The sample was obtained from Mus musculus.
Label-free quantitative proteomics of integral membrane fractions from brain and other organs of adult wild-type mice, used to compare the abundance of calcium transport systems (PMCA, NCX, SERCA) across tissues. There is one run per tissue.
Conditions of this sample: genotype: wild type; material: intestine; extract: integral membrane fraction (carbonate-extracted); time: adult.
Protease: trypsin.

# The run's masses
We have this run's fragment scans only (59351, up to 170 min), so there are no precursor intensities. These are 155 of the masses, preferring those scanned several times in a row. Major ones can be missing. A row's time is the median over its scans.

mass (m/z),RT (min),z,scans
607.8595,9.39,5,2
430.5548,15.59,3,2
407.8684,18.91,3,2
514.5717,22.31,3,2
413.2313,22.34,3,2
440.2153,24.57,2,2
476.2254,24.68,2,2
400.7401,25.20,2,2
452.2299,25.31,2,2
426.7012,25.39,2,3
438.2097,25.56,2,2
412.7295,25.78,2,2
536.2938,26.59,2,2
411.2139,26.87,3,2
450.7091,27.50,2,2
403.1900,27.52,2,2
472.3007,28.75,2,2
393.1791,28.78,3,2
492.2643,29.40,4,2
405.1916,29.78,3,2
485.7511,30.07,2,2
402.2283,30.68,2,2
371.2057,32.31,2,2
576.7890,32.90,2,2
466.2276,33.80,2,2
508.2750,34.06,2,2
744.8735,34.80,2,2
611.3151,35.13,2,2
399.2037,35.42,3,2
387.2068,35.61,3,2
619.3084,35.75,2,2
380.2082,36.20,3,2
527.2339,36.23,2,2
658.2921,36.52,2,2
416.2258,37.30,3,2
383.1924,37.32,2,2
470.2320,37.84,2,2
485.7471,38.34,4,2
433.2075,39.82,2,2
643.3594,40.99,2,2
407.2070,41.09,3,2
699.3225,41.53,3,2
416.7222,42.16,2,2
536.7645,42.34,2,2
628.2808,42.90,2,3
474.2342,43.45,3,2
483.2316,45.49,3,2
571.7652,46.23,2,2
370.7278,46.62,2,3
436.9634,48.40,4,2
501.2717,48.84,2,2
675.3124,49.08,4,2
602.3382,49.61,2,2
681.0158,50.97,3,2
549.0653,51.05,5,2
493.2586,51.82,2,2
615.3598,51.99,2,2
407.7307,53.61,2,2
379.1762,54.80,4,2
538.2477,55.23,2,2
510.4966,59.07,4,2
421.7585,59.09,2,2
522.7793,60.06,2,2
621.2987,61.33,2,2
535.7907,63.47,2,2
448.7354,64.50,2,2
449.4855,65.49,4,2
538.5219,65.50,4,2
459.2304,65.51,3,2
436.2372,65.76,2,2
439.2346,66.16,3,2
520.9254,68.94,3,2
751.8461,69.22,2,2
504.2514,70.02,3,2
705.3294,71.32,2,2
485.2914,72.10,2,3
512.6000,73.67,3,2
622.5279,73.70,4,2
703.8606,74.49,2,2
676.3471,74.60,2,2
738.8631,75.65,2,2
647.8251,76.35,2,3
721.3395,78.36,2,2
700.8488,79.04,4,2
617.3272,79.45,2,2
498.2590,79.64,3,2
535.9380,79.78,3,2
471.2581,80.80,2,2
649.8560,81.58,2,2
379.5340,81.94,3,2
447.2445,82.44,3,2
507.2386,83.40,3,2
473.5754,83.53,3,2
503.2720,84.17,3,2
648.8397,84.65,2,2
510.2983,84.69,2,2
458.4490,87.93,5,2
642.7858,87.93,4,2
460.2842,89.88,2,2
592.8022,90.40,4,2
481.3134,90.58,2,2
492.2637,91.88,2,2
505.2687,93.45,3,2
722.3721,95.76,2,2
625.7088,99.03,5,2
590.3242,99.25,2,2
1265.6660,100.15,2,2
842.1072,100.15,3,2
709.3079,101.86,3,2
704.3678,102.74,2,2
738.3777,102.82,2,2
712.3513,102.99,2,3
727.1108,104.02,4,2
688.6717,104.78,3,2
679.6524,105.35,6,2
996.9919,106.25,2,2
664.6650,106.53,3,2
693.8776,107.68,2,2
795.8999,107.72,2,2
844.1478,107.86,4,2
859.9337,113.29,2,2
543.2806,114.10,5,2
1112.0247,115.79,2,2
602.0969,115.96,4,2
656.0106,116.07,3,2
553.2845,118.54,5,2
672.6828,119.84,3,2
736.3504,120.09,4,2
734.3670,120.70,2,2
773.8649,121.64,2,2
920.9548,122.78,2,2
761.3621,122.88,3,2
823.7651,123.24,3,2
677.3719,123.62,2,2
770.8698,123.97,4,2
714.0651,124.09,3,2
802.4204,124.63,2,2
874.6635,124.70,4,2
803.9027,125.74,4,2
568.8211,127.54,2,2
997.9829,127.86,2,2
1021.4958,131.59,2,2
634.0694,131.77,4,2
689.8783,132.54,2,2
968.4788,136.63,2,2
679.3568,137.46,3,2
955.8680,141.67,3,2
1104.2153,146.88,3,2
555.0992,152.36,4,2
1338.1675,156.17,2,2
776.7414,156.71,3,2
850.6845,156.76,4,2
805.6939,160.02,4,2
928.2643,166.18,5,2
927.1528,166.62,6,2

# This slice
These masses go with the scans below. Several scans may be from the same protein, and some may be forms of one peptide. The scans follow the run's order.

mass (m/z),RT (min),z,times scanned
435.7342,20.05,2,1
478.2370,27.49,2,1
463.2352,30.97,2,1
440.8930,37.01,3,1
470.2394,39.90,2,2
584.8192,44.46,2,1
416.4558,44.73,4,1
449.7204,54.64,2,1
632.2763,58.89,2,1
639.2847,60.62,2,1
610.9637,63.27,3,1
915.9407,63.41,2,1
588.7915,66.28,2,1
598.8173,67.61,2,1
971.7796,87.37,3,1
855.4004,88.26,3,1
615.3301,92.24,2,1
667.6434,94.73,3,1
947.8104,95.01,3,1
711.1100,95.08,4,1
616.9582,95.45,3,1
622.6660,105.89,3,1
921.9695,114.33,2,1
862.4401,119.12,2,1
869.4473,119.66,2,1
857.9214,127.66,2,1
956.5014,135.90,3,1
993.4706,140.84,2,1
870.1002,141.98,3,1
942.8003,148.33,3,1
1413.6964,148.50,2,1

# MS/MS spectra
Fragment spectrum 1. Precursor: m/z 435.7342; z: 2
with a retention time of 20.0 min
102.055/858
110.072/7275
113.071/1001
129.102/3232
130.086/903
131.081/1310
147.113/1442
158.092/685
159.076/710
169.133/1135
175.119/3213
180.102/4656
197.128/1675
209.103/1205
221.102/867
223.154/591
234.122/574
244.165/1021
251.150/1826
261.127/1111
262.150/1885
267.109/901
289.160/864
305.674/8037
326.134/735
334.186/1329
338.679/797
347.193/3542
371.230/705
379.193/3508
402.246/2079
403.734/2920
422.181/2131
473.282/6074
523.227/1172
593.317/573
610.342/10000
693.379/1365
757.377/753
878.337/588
Proposed peptide: IM(+15.99)HAINR (0.99)
Ion assignments:
ion	m/z
immonium H	110.072
y1-NH3	158.092
y1	175.119
b2-CH4SO	197.128
int HA	209.103
b2	261.127
y2	289.160
y5++	305.674
b3-CH4SO	334.186
y6-CH4SO++	347.193
y6++	379.193
y3	402.246
precursor-CH4SO++	403.734
y4	473.282
y5-NH3	593.317
y5	610.342
y6-CH4SO	693.379
y6	757.377

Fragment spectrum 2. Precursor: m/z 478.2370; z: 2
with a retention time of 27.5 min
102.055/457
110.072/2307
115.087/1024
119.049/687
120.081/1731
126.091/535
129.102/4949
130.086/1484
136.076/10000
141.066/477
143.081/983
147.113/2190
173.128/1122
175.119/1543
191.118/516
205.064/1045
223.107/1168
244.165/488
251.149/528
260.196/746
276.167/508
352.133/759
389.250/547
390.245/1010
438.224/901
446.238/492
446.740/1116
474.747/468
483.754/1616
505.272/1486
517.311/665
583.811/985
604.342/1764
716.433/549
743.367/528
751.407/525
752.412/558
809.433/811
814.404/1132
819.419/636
Proposed peptide: M(+15.99)GFVDSKR (0.99)
Ion assignments:
ion	m/z
immonium F	120.081
b2-CH4SO	141.066
y1	175.119
b2	205.064
b3	352.133
y3	390.245
precursor-CH4SO++	446.238
y4	505.272
y5	604.342
y6	751.407

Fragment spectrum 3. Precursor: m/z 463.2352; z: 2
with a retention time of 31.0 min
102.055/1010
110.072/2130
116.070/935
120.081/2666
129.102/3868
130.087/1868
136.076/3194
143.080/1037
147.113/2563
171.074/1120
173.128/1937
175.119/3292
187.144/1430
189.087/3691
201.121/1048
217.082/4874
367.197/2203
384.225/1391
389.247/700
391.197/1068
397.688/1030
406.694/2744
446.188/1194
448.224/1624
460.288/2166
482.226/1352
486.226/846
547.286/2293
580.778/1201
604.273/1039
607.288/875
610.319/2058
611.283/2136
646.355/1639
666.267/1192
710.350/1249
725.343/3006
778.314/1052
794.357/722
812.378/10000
Proposed peptide: ISDKDGYK (0.99)
Ion assignments:
ion	m/z
y1-H2O	129.102
y1-NH3	130.087
immonium Y	136.076
y1	147.113
a2	173.128
b2	201.121
y3	367.197
y7-H2O++	397.688
y7++	406.694
int SDKD	446.188
y4	482.226
y5	610.319
y6	725.343
y7	812.378

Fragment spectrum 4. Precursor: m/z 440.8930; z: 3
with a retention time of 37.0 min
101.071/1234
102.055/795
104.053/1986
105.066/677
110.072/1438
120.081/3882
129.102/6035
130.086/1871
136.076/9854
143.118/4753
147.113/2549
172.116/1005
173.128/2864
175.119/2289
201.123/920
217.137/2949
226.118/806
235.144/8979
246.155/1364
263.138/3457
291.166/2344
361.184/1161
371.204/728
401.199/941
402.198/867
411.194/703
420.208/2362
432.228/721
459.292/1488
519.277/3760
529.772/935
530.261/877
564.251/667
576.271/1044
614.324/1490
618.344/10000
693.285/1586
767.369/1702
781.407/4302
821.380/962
Proposed peptide: MLQDVQM(+15.99)PSKK (0.55); or M(+15.99)LQDVQMPSKK (0.05); or other (0.40)
These differ only in where the modification sits.
Ion assignments (top candidate):
ion	m/z
immonium Q	101.071
immonium M	104.053
y1-H2O	129.102
y1-NH3	130.086
y1	147.113
a2	217.137
y4	459.292
y9-H2O++	529.772
y9-NH3++	530.261

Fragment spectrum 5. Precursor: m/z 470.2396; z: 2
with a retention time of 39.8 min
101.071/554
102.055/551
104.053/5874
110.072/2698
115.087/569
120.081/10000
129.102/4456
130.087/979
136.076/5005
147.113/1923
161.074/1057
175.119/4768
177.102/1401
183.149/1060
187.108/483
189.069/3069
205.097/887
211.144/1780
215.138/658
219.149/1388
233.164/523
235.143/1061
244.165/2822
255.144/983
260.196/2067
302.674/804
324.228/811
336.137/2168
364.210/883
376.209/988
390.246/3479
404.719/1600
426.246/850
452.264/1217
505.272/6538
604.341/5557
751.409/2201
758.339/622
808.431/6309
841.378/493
Relative to scan 2, the neutral mass is about 15.99 Da lighter. Shared peaks include scan 2's y1, y3, y4, y5 and y6. Moved by the same mass: that scan's b2 to 189.069, b3 to 336.137.
Proposed peptide: MGFVDSKR (0.99)
Ion assignments:
ion	m/z
immonium M	104.053
immonium F	120.081
a2	161.074
y1	175.119
int GF-CO	177.102
b2	189.069
int GF	205.097
y5++	302.674
b3	336.137
y6++	376.209
y3	390.246
y7++	404.719
y4	505.272
y5	604.341
y6	751.409
y7	808.431

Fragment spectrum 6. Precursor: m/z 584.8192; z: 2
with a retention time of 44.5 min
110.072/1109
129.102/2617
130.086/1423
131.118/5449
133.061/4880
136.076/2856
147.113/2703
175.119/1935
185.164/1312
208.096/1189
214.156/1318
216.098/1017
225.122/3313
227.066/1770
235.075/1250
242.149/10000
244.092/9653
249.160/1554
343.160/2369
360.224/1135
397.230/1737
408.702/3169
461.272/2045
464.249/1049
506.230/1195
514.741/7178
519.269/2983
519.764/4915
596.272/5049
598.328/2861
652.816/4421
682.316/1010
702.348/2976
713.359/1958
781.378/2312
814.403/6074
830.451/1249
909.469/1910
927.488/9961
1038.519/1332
Proposed peptide: IQLTDHTNVK (0.99)
Ion assignments:
ion	m/z
immonium H	110.072
y1-H2O	129.102
y1-NH3	130.086
y1	147.113
a2	214.156
int TN	216.098
b2-NH3	225.122
b2	242.149
y3	360.224
y4	461.272
y8++	464.249
y9-H2O++	519.269
y9-NH3++	519.764
y5	598.328
y6	713.359
y7	814.403
y8-H2O	909.469
y8	927.488
y9-NH3	1038.519

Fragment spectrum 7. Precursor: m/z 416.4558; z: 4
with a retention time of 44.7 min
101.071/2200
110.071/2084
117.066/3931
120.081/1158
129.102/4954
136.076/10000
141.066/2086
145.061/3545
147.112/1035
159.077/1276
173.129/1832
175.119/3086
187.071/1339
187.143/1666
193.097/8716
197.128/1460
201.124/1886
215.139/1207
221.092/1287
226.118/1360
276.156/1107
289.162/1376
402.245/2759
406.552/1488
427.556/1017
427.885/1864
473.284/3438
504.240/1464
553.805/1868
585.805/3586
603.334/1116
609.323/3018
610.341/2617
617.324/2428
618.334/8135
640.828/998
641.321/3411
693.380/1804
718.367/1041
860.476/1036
Compared with scan 1, the neutral mass is about 792.34 Da heavier. Recurring here: that scan's y1, y2, y3, y4 and y5.
Proposed peptide: GSGYQGDKIM(+15.99)HAINR (0.99)
Ion assignments:
ion	m/z
immonium Q	101.071
immonium H	110.071
a2	117.066
immonium Y	136.076
b2	145.061
y1	175.119
int GY-CO	193.097
int GY	221.092
y2	289.162
y3	402.245
y4	473.284
y10-CH4SO++	553.805
y10++	585.805
y5	610.341
y11-H2O++	640.828
y11-NH3++	641.321
y6-CH4SO	693.380

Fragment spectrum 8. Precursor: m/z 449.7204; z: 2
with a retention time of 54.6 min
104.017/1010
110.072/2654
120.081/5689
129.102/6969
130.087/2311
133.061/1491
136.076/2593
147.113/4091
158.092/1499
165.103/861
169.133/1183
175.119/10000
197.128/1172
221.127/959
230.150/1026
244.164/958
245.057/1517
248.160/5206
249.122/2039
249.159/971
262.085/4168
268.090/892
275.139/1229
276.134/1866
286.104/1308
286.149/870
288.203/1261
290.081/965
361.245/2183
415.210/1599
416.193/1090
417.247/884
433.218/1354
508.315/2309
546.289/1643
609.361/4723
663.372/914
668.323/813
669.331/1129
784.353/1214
Proposed peptide: DC(+71.04)TFITK (0.75); or other (0.25)
Ion assignments:
ion	m/z
immonium F	120.081
y1-H2O	129.102
y1-NH3	130.087
y1	147.113
y2-H2O	230.150
y2	248.160
a2	262.085
b2	290.081
y3	361.245
y4	508.315
y5	609.361

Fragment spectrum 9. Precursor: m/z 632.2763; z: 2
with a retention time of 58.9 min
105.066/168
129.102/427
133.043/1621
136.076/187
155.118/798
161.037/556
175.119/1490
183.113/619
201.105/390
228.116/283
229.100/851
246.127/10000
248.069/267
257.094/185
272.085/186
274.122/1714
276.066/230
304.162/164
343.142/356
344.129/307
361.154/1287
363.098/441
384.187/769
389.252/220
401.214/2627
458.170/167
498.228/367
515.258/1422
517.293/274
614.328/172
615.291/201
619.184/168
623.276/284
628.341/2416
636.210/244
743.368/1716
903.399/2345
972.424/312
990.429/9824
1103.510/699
Proposed peptide: C(+57.02)LSC(+57.02)DLNPER (0.99)
Ion assignments:
ion	m/z
a1	133.043
y1	175.119
a2	246.127
int SC(+57.02)	248.069
b2	274.122
int C(+57.02)D	276.066
y2	304.162
b3-H2O	343.142
b3	361.154
int SC(+57.02)D	363.098
y3-NH3	384.187
y3	401.214
y4-NH3	498.228
y4	515.258
precursor-H2O++	623.276
y5	628.341
b5	636.210
y6	743.368
y7	903.399
y8-H2O	972.424
y8	990.429
y9	1103.510

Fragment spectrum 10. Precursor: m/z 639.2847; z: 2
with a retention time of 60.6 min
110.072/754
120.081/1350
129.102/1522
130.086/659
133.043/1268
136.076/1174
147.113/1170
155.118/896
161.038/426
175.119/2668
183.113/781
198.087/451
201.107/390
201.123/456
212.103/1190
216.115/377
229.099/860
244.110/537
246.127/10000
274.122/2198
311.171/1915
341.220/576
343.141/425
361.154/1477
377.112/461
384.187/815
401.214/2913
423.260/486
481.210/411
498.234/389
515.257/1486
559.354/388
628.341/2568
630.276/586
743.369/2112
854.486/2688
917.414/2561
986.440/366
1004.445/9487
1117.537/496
Against scan 9, the neutral mass is about 14.02 Da heavier. Shared peaks include that scan's b2, b3, y1, y3, y4, y5 and y6. Moved by the same mass: scan 9's y7 to 917.414, y8 to 1004.445, y9 to 1117.537.
Proposed peptide: C(+57.02)LSC(+71.04)DLNPER (0.90)
Ion assignments:
ion	m/z
a1	133.043
y1	175.119
int LS-H2O	183.113
int LS	201.123
int NP	212.103
a2	246.127
b2	274.122
b3-H2O	343.141
b3	361.154
int SC(+71.04)D	377.112
y3-NH3	384.187
y3	401.214
y4-NH3	498.234
y4	515.257
y5	628.341
precursor-H2O++	630.276
y6	743.369
y7	917.414
y8-H2O	986.440
y8	1004.445
y9	1117.537

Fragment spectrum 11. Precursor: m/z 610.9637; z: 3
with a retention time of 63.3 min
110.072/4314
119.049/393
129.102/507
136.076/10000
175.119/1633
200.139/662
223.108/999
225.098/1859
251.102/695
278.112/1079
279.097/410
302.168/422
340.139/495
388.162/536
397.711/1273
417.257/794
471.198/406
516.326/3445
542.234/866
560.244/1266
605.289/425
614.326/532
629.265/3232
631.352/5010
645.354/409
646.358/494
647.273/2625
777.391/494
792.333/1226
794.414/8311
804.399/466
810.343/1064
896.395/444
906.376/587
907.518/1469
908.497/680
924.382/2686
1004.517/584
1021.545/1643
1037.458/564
Proposed peptide: HSYTASYNIYDVNKR (0.99)
Ion assignments:
ion	m/z
immonium H	110.072
immonium Y	136.076
y1	175.119
int SY-CO	223.108
b2	225.098
int SY	251.102
int YN	278.112
int YD	279.097
b3	388.162
y6++	397.711
y3	417.257
b4-H2O	471.198
y4	516.326
b5-H2O	542.234
b5	560.244
precursor-NH3+++	605.289
y5-NH3	614.326
b6-H2O	629.265
y5	631.352
b6	647.273
y6-NH3	777.391
b7-H2O	792.333
y6	794.414
b7	810.343
a8	896.395
b8-H2O	906.376
b8	924.382
y8-NH3	1004.517
y8	1021.545

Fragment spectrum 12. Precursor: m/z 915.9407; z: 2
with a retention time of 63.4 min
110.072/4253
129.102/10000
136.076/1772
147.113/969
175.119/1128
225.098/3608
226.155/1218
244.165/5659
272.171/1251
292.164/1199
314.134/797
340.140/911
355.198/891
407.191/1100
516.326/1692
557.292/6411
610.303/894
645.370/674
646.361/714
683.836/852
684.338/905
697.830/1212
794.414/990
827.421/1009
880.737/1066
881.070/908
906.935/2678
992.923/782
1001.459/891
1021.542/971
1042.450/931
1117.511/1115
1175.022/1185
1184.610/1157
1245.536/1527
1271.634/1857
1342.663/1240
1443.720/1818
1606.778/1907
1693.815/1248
Same neutral mass as scan 11, in a different charge state and at about the same time. Recurring here: that scan's b2, y1, y4, y6 and y8.
Proposed peptide: HSYTASYNIYDVNKR (0.99)
Ion assignments:
ion	m/z
immonium H	110.072
immonium Y	136.076
y1	175.119
b2	225.098
y4	516.326
y6	794.414
precursor-H2O++	906.935
y8	1021.542
y9	1184.610
y10	1271.634
y11	1342.663
y12	1443.720
y13	1606.778
y14	1693.815

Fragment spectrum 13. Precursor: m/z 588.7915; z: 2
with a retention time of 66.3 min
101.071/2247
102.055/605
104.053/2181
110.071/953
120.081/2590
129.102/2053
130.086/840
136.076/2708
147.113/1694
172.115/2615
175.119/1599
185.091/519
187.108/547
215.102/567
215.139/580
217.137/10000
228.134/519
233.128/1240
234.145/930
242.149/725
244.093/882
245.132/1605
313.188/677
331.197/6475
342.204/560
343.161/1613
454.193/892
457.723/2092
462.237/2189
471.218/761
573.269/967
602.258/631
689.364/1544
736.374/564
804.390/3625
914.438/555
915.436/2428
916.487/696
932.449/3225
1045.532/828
Proposed peptide: MLQDVQMPSK (0.99)
Ion assignments:
ion	m/z
immonium Q	101.071
immonium M	104.053
y1-H2O	129.102
y1-NH3	130.086
y1	147.113
int PS	185.091
int DV-CO	187.108
int DV	215.102
a2	217.137
int VQ	228.134
y2	234.145
int LQ	242.149
int QD	244.093
b2	245.132
y3-H2O	313.188
y3	331.197
int QDV	343.161
y8-H2O++	457.723
y4	462.237
int QDVQ	471.218
y5-NH3	573.269
y6	689.364
y7	804.390
y8-H2O	914.438
y8	932.449
y9	1045.532

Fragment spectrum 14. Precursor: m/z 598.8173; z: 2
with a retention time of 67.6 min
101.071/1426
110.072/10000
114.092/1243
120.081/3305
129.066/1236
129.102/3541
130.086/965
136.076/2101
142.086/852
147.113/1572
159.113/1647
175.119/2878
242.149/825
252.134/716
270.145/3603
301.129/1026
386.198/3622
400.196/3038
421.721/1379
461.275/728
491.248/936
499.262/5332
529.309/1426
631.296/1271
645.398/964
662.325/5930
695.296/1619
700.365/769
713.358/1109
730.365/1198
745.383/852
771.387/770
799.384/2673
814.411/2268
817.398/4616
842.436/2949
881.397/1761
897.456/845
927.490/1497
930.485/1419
Against scan 6, the neutral mass is about 28.00 Da heavier. The peaks in common include that scan's y1, y4, y6, y7 and y8. Moved by the same mass: scan 6's b2 to 270.145.
Proposed peptide: (+27.99)-IQLTDHTNVK (0.85); or other (0.15)
Ion assignments:
ion	m/z
immonium Q	101.071
immonium H	110.072
a1	114.092
y1-H2O	129.102
y1-NH3	130.086
b1	142.086
y1	147.113
a2	242.149
b2-H2O	252.134
b2	270.145
y4	461.275
y6	713.358
y7	814.411
y8	927.490

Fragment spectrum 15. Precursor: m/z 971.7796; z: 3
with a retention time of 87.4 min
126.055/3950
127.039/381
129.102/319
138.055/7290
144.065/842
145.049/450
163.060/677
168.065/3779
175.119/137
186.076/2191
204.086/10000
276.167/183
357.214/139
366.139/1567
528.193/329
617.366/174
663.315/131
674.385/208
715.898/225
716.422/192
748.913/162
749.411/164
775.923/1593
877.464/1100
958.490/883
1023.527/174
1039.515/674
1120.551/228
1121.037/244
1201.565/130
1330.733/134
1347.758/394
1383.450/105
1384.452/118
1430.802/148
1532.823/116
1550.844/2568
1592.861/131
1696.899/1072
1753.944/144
Proposed peptide: KLDFIVLN(+1565.56)ETR (0.90)
Ion assignments:
ion	m/z
oxonium HexNAc fragment	138.055
oxonium HexNAc fragment	144.065
oxonium HexNAc-2H2O	168.065
y1	175.119
oxonium HexNAc-H2O	186.076
oxonium HexNAc	204.086
y2	276.167
b3	357.214
oxonium HexHexNAc	366.139
oxonium Hex2HexNAc	528.193
b5	617.366
Y0++	674.385
Y1++	775.923
Y2++	877.464
Y3++	958.490
Y4++	1039.515
Y5++	1120.551
Y0	1347.758
Y1	1550.844
Y1+Fuc	1696.899

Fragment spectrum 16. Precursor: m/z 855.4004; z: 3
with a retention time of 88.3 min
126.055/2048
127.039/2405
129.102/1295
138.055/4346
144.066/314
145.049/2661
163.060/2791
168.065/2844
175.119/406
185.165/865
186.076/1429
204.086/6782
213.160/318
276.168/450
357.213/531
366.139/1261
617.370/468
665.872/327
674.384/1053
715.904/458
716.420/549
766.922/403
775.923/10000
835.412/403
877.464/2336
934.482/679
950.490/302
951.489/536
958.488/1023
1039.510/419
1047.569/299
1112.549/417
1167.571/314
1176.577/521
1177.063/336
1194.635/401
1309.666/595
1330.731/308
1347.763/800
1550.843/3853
Proposed peptide: KLDFIVLN(+1216.42)ETR (0.90)
Ion assignments:
ion	m/z
oxonium HexNAc fragment	138.055
oxonium HexNAc fragment	144.066
oxonium HexNAc-2H2O	168.065
y1	175.119
int IV-CO	185.165
oxonium HexNAc-H2O	186.076
oxonium HexNAc	204.086
int IV	213.160
y2	276.168
b3	357.213
oxonium HexHexNAc	366.139
b5	617.370
Y0++	674.384
b6	716.420
Y1++	775.923
Y2++	877.464
Y3++	958.488
Y4++	1039.510
Y0	1347.763
Y1	1550.843

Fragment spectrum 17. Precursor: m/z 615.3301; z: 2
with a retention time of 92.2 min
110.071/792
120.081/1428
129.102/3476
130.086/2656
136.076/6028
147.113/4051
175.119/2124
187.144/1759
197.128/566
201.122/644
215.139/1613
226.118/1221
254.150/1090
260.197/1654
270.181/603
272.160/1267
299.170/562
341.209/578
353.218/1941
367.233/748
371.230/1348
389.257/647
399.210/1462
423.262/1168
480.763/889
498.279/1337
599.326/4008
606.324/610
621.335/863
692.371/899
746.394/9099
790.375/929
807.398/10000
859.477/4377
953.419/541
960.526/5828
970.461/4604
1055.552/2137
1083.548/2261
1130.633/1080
Proposed peptide: RTYSLADYLK (0.99)
Ion assignments:
ion	m/z
y1-H2O	129.102
y1-NH3	130.086
immonium Y	136.076
y1	147.113
int SL	201.122
int SLA-H2O	254.150
y2	260.197
int SLA	272.160
y3	423.262
precursor-H2O++	606.324
b5	621.335
b6	692.371
b7-NH3	790.375
b7	807.398
b8	970.461
a9	1055.552
b9	1083.548
Probable second peptide in the scan: VGITLFTVSHR (2+), giving y1 175.119, b3 270.181, b4 371.230, y3 399.210, y4 498.279, y5 599.326, y6 746.394, y7 859.477, y8 960.526, y10 1130.633

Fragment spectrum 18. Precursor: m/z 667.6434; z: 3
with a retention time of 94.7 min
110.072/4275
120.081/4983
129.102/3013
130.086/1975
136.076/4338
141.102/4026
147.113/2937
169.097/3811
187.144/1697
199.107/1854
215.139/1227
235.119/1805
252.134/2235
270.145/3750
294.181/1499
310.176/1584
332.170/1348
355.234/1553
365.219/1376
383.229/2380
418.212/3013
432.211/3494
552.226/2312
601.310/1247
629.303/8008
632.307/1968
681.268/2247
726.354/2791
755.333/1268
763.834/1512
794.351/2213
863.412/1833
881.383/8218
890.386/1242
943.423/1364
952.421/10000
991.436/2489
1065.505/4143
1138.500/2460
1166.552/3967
Proposed peptide: (+27.99)-FRPAEPHFTSDGSSFYK (0.85); or other (0.15)
Ion assignments:
ion	m/z
immonium H	110.072
immonium F	120.081
y1-H2O	129.102
y1-NH3	130.086
immonium Y	136.076
y1	147.113
y2	310.176
b2	332.170
b7++	432.211
a5	601.310
b5	629.303
b6	726.354
b14-H2O++	763.834
b7	863.412
y8	890.386
y9	991.436
y10	1138.500

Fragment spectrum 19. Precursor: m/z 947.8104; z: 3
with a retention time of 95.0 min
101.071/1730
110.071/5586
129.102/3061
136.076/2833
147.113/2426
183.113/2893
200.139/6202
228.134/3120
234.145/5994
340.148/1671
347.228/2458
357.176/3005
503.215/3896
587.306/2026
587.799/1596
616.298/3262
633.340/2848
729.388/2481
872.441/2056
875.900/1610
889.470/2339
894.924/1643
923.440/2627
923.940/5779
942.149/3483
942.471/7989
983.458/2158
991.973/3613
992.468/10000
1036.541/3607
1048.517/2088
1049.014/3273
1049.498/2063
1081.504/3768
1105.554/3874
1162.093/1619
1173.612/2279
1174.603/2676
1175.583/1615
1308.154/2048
Proposed peptide: QVEYLLIHGTADDNVHFQQSAQISK (0.99)
Ion assignments:
ion	m/z
a1	101.071
immonium H	110.071
y1-H2O	129.102
immonium Y	136.076
y1	147.113
a2	200.139
b2	228.134
y2	234.145
b3-NH3	340.148
y3	347.228
b3	357.176
b4-NH3	503.215
y10++	587.306
b5-NH3	616.298
b6-NH3	729.388
y8-NH3	872.441
y8	889.470
y16++	894.924
y17++	923.440
y17++ iso1	923.940
y18-NH3++	983.458
y18++	991.973
y9	1036.541
y19++	1048.517
y19++ iso1	1049.014
y10	1173.612

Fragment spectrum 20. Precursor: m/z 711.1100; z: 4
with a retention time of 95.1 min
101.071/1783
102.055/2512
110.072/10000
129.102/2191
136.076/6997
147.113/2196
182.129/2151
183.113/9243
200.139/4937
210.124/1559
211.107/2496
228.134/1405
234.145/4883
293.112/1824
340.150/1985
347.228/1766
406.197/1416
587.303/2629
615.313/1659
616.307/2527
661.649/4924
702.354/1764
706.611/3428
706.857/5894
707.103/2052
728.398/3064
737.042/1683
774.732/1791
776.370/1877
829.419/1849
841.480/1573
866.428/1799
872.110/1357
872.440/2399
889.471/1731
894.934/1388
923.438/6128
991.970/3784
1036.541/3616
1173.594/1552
Same neutral mass as scan 19, in a different charge state and at about the same time. Shared peaks include scan 19's y3, y8, y9, y10, y10++, y16++, y17++ and y18++.
Proposed peptide: QVEYLLIHGTADDNVHFQQSAQISK (0.99)
Ion assignments:
ion	m/z
a1	101.071
immonium E	102.055
immonium H	110.072
y1-H2O	129.102
immonium Y	136.076
y1	147.113
a2	200.139
b2-H2O	210.124
b2-NH3	211.107
b2	228.134
y2	234.145
int EY	293.112
b3-NH3	340.150
y3	347.228
int EYL	406.197
y10++	587.303
b5-H2O	615.313
y18+++	661.649
precursor-H2O++++	706.611
precursor-NH3++++	706.857
precursor-NH3++++ iso1	707.103
b6-H2O	728.398
y20+++	737.042
y21+++	774.732
b14-H2O++	776.370
b7-H2O	841.480
y8-NH3	872.440
y8	889.471
y16++	894.934
y17++	923.438
y18++	991.970
y9	1036.541
y10	1173.594

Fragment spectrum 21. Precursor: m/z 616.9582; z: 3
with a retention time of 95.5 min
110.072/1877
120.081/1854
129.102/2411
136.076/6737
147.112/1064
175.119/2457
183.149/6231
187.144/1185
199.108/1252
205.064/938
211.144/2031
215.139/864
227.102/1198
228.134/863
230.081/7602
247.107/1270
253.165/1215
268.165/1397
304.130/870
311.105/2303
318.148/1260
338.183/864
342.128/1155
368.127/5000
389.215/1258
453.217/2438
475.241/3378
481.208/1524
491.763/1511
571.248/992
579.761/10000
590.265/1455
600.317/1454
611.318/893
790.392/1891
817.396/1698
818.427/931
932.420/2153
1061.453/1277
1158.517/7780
Proposed peptide: YM(+15.99)GLPIPEDNLDHYR (0.99)
Ion assignments:
ion	m/z
immonium H	110.072
immonium Y	136.076
y1	175.119
int LP-CO	183.149
int PE-CO	199.108
int M(+15.99)G	205.064
int LP	211.144
int PE	227.102
int NL	228.134
b2-CH4SO	247.107
int GLP	268.165
b3-CH4SO	304.130
b2	311.105
int M(+15.99)GL	318.148
y2	338.183
int PED	342.128
b3	368.127
a4	453.217
y3	475.241
b4	481.208
y9-NH3++	571.248
y9++	579.761
y4	590.265
y6	817.396
y7	932.420
y8	1061.453
y9	1158.517

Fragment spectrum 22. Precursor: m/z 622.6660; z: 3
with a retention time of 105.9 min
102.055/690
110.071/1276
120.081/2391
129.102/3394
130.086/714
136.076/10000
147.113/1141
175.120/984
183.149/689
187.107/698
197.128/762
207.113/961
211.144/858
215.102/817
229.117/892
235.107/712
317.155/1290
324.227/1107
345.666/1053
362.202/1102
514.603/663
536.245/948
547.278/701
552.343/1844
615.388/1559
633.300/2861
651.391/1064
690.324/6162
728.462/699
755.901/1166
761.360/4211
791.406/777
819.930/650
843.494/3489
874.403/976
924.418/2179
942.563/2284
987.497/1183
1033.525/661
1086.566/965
Proposed peptide: KYPLLLDVYAGPC(+71.04)SQK (0.90)
Ion assignments:
ion	m/z
y1-H2O	129.102
y1-NH3	130.086
immonium Y	136.076
y1	147.113
int PL-CO	183.149
int DV-CO	187.107
int YA-CO	207.113
int PL	211.144
int DV	215.102
int LD	229.117
int YA	235.107
y5++	317.155
int PLL	324.227
y6++	345.666
y3	362.202
y4	536.245
b5	615.388
y5	633.300
y6	690.324
b6	728.462
y7	761.360
b7	843.494
y8	924.418
b8	942.563

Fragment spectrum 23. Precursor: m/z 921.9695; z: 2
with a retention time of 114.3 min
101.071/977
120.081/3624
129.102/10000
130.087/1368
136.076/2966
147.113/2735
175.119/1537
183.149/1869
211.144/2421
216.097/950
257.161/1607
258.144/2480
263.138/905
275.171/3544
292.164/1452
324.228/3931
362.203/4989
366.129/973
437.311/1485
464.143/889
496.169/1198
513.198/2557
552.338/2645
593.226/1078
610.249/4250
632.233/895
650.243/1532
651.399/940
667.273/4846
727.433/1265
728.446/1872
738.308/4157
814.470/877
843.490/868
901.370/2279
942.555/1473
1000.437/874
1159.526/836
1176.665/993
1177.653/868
Relative to scan 22, this peptide measures about 23.05 Da lighter. Shared peaks include that scan's b7, b8, y1 and y3. Moved by the same mass: that scan's y4 to 513.198, y5 to 610.249, y6 to 667.273, y7 to 738.308, y8 to 901.370.
Proposed peptide: KYPLLLDVYAGPC(+47.98)SQK (0.90)
Ion assignments:
ion	m/z
immonium Q	101.071
y1-H2O	129.102
y1-NH3	130.087
immonium Y	136.076
y1	147.113
int PL-CO	183.149
int PL	211.144
int SQ	216.097
y2-H2O	257.161
y2-NH3	258.144
int VY	263.138
y2	275.171
b2	292.164
int PLL	324.228
y3	362.203
int PLLL	437.311
int PC(+47.98)SQ	464.143
y4-NH3	496.169
y4	513.198
int PLLLD	552.338
y5-NH3	593.226
y5	610.249
y6-NH3	650.243
y6	667.273
y7	738.308
b7	843.490
y8	901.370
b8	942.555
y9	1000.437
b10	1176.665

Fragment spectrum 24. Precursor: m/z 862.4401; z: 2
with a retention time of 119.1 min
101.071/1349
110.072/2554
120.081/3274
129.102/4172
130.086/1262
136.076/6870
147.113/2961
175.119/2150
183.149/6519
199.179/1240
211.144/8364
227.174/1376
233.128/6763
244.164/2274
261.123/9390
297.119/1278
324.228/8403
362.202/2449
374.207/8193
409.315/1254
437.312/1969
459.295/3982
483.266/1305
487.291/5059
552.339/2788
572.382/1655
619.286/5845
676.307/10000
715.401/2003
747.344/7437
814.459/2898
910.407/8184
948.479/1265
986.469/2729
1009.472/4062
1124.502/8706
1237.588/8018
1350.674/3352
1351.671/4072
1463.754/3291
Proposed peptide: YPLLLDVYAGPC(+57.02)SQK (0.99)
Ion assignments:
ion	m/z
immonium Q	101.071
y1-H2O	129.102
y1-NH3	130.086
immonium Y	136.076
y1	147.113
int PL-CO	183.149
int LL-CO	199.179
int PL	211.144
int LL	227.174
a2	233.128
b2	261.123
int PLL	324.228
y3	362.202
b3	374.207
int PLLL	437.312
a4	459.295
b4	487.291
int PLLLD	552.339
y5	619.286
y6	676.307
b6	715.401
y7	747.344
y8	910.407
y9	1009.472
y10	1124.502
y11	1237.588
y12	1350.674
y12 iso1	1351.671
y13	1463.754

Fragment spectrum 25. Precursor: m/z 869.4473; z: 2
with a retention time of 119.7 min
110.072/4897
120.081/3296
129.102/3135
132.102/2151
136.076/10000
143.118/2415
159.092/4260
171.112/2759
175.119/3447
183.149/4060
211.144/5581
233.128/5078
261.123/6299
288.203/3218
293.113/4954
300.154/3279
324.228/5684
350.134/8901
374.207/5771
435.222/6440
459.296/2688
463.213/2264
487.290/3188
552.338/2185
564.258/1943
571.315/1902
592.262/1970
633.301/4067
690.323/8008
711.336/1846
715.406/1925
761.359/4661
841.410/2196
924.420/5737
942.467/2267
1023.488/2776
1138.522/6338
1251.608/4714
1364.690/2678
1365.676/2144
Compared with scan 24, this peptide measures about 14.01 Da heavier. Shared peaks include that scan's b2, b3, b4 and b6. Moved by the same mass: that scan's y5 to 633.301, y6 to 690.323, y7 to 761.359, y8 to 924.420, y9 to 1023.488.
Proposed peptide: YPLLLDVYAGPC(+71.04)SQK (0.70); or other (0.30)
Ion assignments:
ion	m/z
y1-H2O	129.102
immonium Y	136.076
int PL-CO	183.149
int PL	211.144
a2	233.128
b2	261.123
int PLL	324.228
b3	374.207
a4	459.296
b4	487.290
int PLLLD	552.338
y5	633.301
y6	690.323
b6	715.406
y7	761.359
y8	924.420
y9	1023.488
y10	1138.522
y11	1251.608
y12	1364.690

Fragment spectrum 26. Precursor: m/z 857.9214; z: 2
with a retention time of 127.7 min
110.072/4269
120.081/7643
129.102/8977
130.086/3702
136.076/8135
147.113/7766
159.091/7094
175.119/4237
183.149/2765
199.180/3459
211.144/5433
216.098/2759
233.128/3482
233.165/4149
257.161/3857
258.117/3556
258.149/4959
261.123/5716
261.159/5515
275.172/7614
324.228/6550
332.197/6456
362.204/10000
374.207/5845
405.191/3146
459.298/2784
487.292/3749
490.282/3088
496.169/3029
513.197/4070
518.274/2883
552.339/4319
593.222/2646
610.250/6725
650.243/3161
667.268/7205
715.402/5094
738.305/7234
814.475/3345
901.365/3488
Compared with scan 24, this peptide measures about 9.04 Da lighter. Recurring here: that scan's b2, b3, b4, b6, y1 and y3. Shifted by that mass: scan 24's y5 to 610.250, y6 to 667.268, y7 to 738.305, y8 to 901.365.
Proposed peptide: YPLLLDVYAGPC(+47.98)SQK (0.85); or other (0.15)
Ion assignments:
ion	m/z
y1-H2O	129.102
y1-NH3	130.086
immonium Y	136.076
y1	147.113
int PL-CO	183.149
int PL	211.144
int SQ	216.098
a2	233.128
y2-H2O	257.161
b2	261.123
y2	275.172
int PLL	324.228
y3	362.204
b3	374.207
a4	459.298
b4	487.292
y4-NH3	496.169
y4	513.197
int PLLLD	552.339
y5-NH3	593.222
y5	610.250
y6-NH3	650.243
y6	667.268
b6	715.402
y7	738.305
b7	814.475
y8	901.365

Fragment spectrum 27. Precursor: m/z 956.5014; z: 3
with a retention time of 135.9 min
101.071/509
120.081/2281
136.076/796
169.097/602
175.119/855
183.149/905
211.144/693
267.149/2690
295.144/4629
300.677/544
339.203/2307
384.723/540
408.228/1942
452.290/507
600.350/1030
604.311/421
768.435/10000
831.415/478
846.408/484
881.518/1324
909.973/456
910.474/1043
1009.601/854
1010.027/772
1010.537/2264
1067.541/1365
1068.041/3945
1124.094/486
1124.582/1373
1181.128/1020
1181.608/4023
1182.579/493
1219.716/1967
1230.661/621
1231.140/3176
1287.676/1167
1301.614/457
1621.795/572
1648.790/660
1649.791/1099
Proposed peptide: no reliable match

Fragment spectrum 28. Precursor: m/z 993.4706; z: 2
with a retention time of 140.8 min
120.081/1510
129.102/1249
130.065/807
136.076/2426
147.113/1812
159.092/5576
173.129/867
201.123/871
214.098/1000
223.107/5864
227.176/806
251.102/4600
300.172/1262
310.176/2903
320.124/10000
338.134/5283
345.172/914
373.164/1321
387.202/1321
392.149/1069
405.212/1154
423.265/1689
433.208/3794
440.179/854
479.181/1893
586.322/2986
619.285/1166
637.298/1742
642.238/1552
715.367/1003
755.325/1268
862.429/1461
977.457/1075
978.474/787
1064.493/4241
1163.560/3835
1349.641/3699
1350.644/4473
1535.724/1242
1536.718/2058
Proposed peptide: SYSLWWVSDFEYLYK (0.99)
Ion assignments:
ion	m/z
immonium F	120.081
y1-H2O	129.102
immonium Y	136.076
y1	147.113
immonium W	159.092
int SL-CO	173.129
int SL	201.123
a2	223.107
b2	251.102
int LW	300.172
y2	310.176
b3-H2O	320.124
b3	338.134
int WW-CO	345.172
int WW	373.164
int SLW	387.202
y3	423.265
b4-H2O	433.208
int FEY	440.179
int SDFE	479.181
y4	586.322
b5-H2O	619.285
b5	637.298
y5	715.367
y6	862.429
y7	977.457
y8	1064.493
y9	1163.560
y10	1349.641
y10 iso1	1350.644
y11	1535.724
y11 iso1	1536.718

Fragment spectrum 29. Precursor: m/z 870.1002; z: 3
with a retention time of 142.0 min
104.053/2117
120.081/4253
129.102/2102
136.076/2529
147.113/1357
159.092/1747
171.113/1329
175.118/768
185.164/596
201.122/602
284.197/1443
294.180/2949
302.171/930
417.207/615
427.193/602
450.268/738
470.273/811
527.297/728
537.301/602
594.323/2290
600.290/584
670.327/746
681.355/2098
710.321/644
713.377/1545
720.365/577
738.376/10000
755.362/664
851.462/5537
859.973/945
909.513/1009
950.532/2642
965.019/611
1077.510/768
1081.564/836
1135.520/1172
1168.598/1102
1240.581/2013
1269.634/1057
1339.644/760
Proposed peptide: VAIWGWSYGGYVTSMVLGSGSGVFK (0.99)
Ion assignments:
ion	m/z
immonium M	104.053
immonium F	120.081
y1-H2O	129.102
immonium Y	136.076
y1	147.113
immonium W	159.092
b2	171.113
int VT	201.122
b3	284.197
y2	294.180
y4	450.268
b4	470.273
b5	527.297
y5	537.301
y6	594.323
y7	681.355
b6	713.377
y8-H2O	720.365
y8	738.376
y9	851.462
y10	950.532
b10	1077.510
y11	1081.564
y12	1168.598
b11	1240.581
y13	1269.634
b12	1339.644

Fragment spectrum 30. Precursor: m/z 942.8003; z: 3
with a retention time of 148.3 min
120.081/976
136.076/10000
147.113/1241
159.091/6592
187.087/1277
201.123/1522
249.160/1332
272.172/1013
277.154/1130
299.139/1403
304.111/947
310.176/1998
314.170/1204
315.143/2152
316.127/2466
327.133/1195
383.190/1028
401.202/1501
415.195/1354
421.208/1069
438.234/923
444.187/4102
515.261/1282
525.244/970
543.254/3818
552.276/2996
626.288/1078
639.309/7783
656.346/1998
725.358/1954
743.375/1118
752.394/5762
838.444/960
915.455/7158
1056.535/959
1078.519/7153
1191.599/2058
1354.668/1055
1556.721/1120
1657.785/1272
Proposed peptide: GAWEVISIEALTSDYLYYISNQYK (0.99)
Ion assignments:
ion	m/z
immonium Y	136.076
y1	147.113
immonium W	159.091
int IS	201.123
int YL-CO	249.160
int YL	277.154
int YY-CO	299.139
int TSD	304.111
y2	310.176
int IEA	314.170
b3	315.143
int WE	316.127
int YY	327.133
int SIEA	401.202
int WEV	415.195
y3-NH3	421.208
y3	438.234
b4	444.187
a5	515.261
b5-H2O	525.244
b5	543.254
y4	552.276
y5	639.309
b6	656.346
b7-H2O	725.358
b7	743.375
y6	752.394
b8-H2O	838.444
y7	915.455
b10	1056.535
y8	1078.519
y9	1191.599
y10	1354.668
y12	1556.721
y13	1657.785

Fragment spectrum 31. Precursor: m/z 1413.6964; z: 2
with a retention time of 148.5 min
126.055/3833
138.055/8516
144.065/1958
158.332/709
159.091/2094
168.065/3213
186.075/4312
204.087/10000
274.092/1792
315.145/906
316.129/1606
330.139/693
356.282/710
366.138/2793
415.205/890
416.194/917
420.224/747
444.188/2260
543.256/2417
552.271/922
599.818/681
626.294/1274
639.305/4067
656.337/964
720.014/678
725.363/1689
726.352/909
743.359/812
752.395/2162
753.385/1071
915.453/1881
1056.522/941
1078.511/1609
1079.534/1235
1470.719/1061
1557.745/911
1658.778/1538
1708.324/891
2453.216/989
Same neutral mass as scan 30, at another charge and at about the same time. Recurring here: that scan's b6, b7, b10, y4, y5, y6, y7 and y8.
Proposed peptide: GAWEVISIEALTSDYLYYISNQYK (0.90)
Ion assignments:
ion	m/z
immonium W	159.091
b3	315.145
int SNQ	330.139
a4	416.194
y3-H2O	420.224
b4	444.188
b5	543.256
y4	552.271
y5	639.305
b6	656.337
b7-H2O	725.363
b7	743.359
y6	752.395
y7	915.453
b10	1056.522
y8	1078.511

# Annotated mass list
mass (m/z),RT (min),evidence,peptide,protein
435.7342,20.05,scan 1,IM(+15.99)HAINR,Dpp4
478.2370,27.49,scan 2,M(+15.99)GFVDSKR,Dpp4
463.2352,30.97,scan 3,ISDKDGYK,Dpp4
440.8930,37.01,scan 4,MLQDVQM(+15.99)PSKK (uncertain),"Dpp4, if the peptide is right"
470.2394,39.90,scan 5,MGFVDSKR,Dpp4
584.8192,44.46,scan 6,IQLTDHTNVK,Dpp4
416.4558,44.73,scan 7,GSGYQGDKIM(+15.99)HAINR,Dpp4
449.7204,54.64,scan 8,DC(+71.04)TFITK (uncertain),"Dpp4, if the peptide is right"
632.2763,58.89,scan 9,C(+57.02)LSC(+57.02)DLNPER,Dpp4
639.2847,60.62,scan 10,C(+57.02)LSC(+71.04)DLNPER,Dpp4
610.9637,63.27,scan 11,HSYTASYNIYDVNKR,Dpp4
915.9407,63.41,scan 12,HSYTASYNIYDVNKR,Dpp4
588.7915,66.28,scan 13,MLQDVQMPSK,Dpp4
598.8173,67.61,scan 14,(+27.99)-IQLTDHTNVK,Dpp4
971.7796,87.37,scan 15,KLDFIVLN(+1565.56)ETR,Dpp4
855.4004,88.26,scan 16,KLDFIVLN(+1216.42)ETR,Dpp4
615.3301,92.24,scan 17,RTYSLADYLK,Dpp4
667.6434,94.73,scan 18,(+27.99)-FRPAEPHFTSDGSSFYK,Dpp4
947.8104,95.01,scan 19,QVEYLLIHGTADDNVHFQQSAQISK,Dpp4
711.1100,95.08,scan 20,QVEYLLIHGTADDNVHFQQSAQISK,Dpp4
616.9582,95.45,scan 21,YM(+15.99)GLPIPEDNLDHYR,Dpp4
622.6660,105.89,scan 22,KYPLLLDVYAGPC(+71.04)SQK,Dpp4
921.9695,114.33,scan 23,KYPLLLDVYAGPC(+47.98)SQK,Dpp4
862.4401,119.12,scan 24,YPLLLDVYAGPC(+57.02)SQK,Dpp4
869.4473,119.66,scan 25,YPLLLDVYAGPC(+71.04)SQK (uncertain),"Dpp4, if the peptide is right"
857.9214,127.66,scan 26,YPLLLDVYAGPC(+47.98)SQK,Dpp4
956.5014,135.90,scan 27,unknown,-
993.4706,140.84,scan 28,SYSLWWVSDFEYLYK,Dpp4
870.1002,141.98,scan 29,VAIWGWSYGGYVTSMVLGSGSGVFK,Dpp4
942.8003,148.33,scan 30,GAWEVISIEALTSDYLYYISNQYK,Dpp4
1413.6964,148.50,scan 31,GAWEVISIEALTSDYLYYISNQYK,Dpp4

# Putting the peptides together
- Scans 1, 2, 3, 5, 6, 7, 9, 10, 11, 12, 13, 14, 15, 16, 17, 18, 19, 20, 21, 22, 23, 24, 26, 28, 29, 30 and 31: 18 peptides of Dipeptidyl peptidase 4 (Dpp4, P28843). These scans cover residues 39-48, 55-69, 120-134, 351-367, 369-376, 394-417, 428-447, 497-517, 533-548, 576-590, 610-642, 664-678 and 691-715 of its 760 residues. Scans 4, 8 and 25 may belong here too.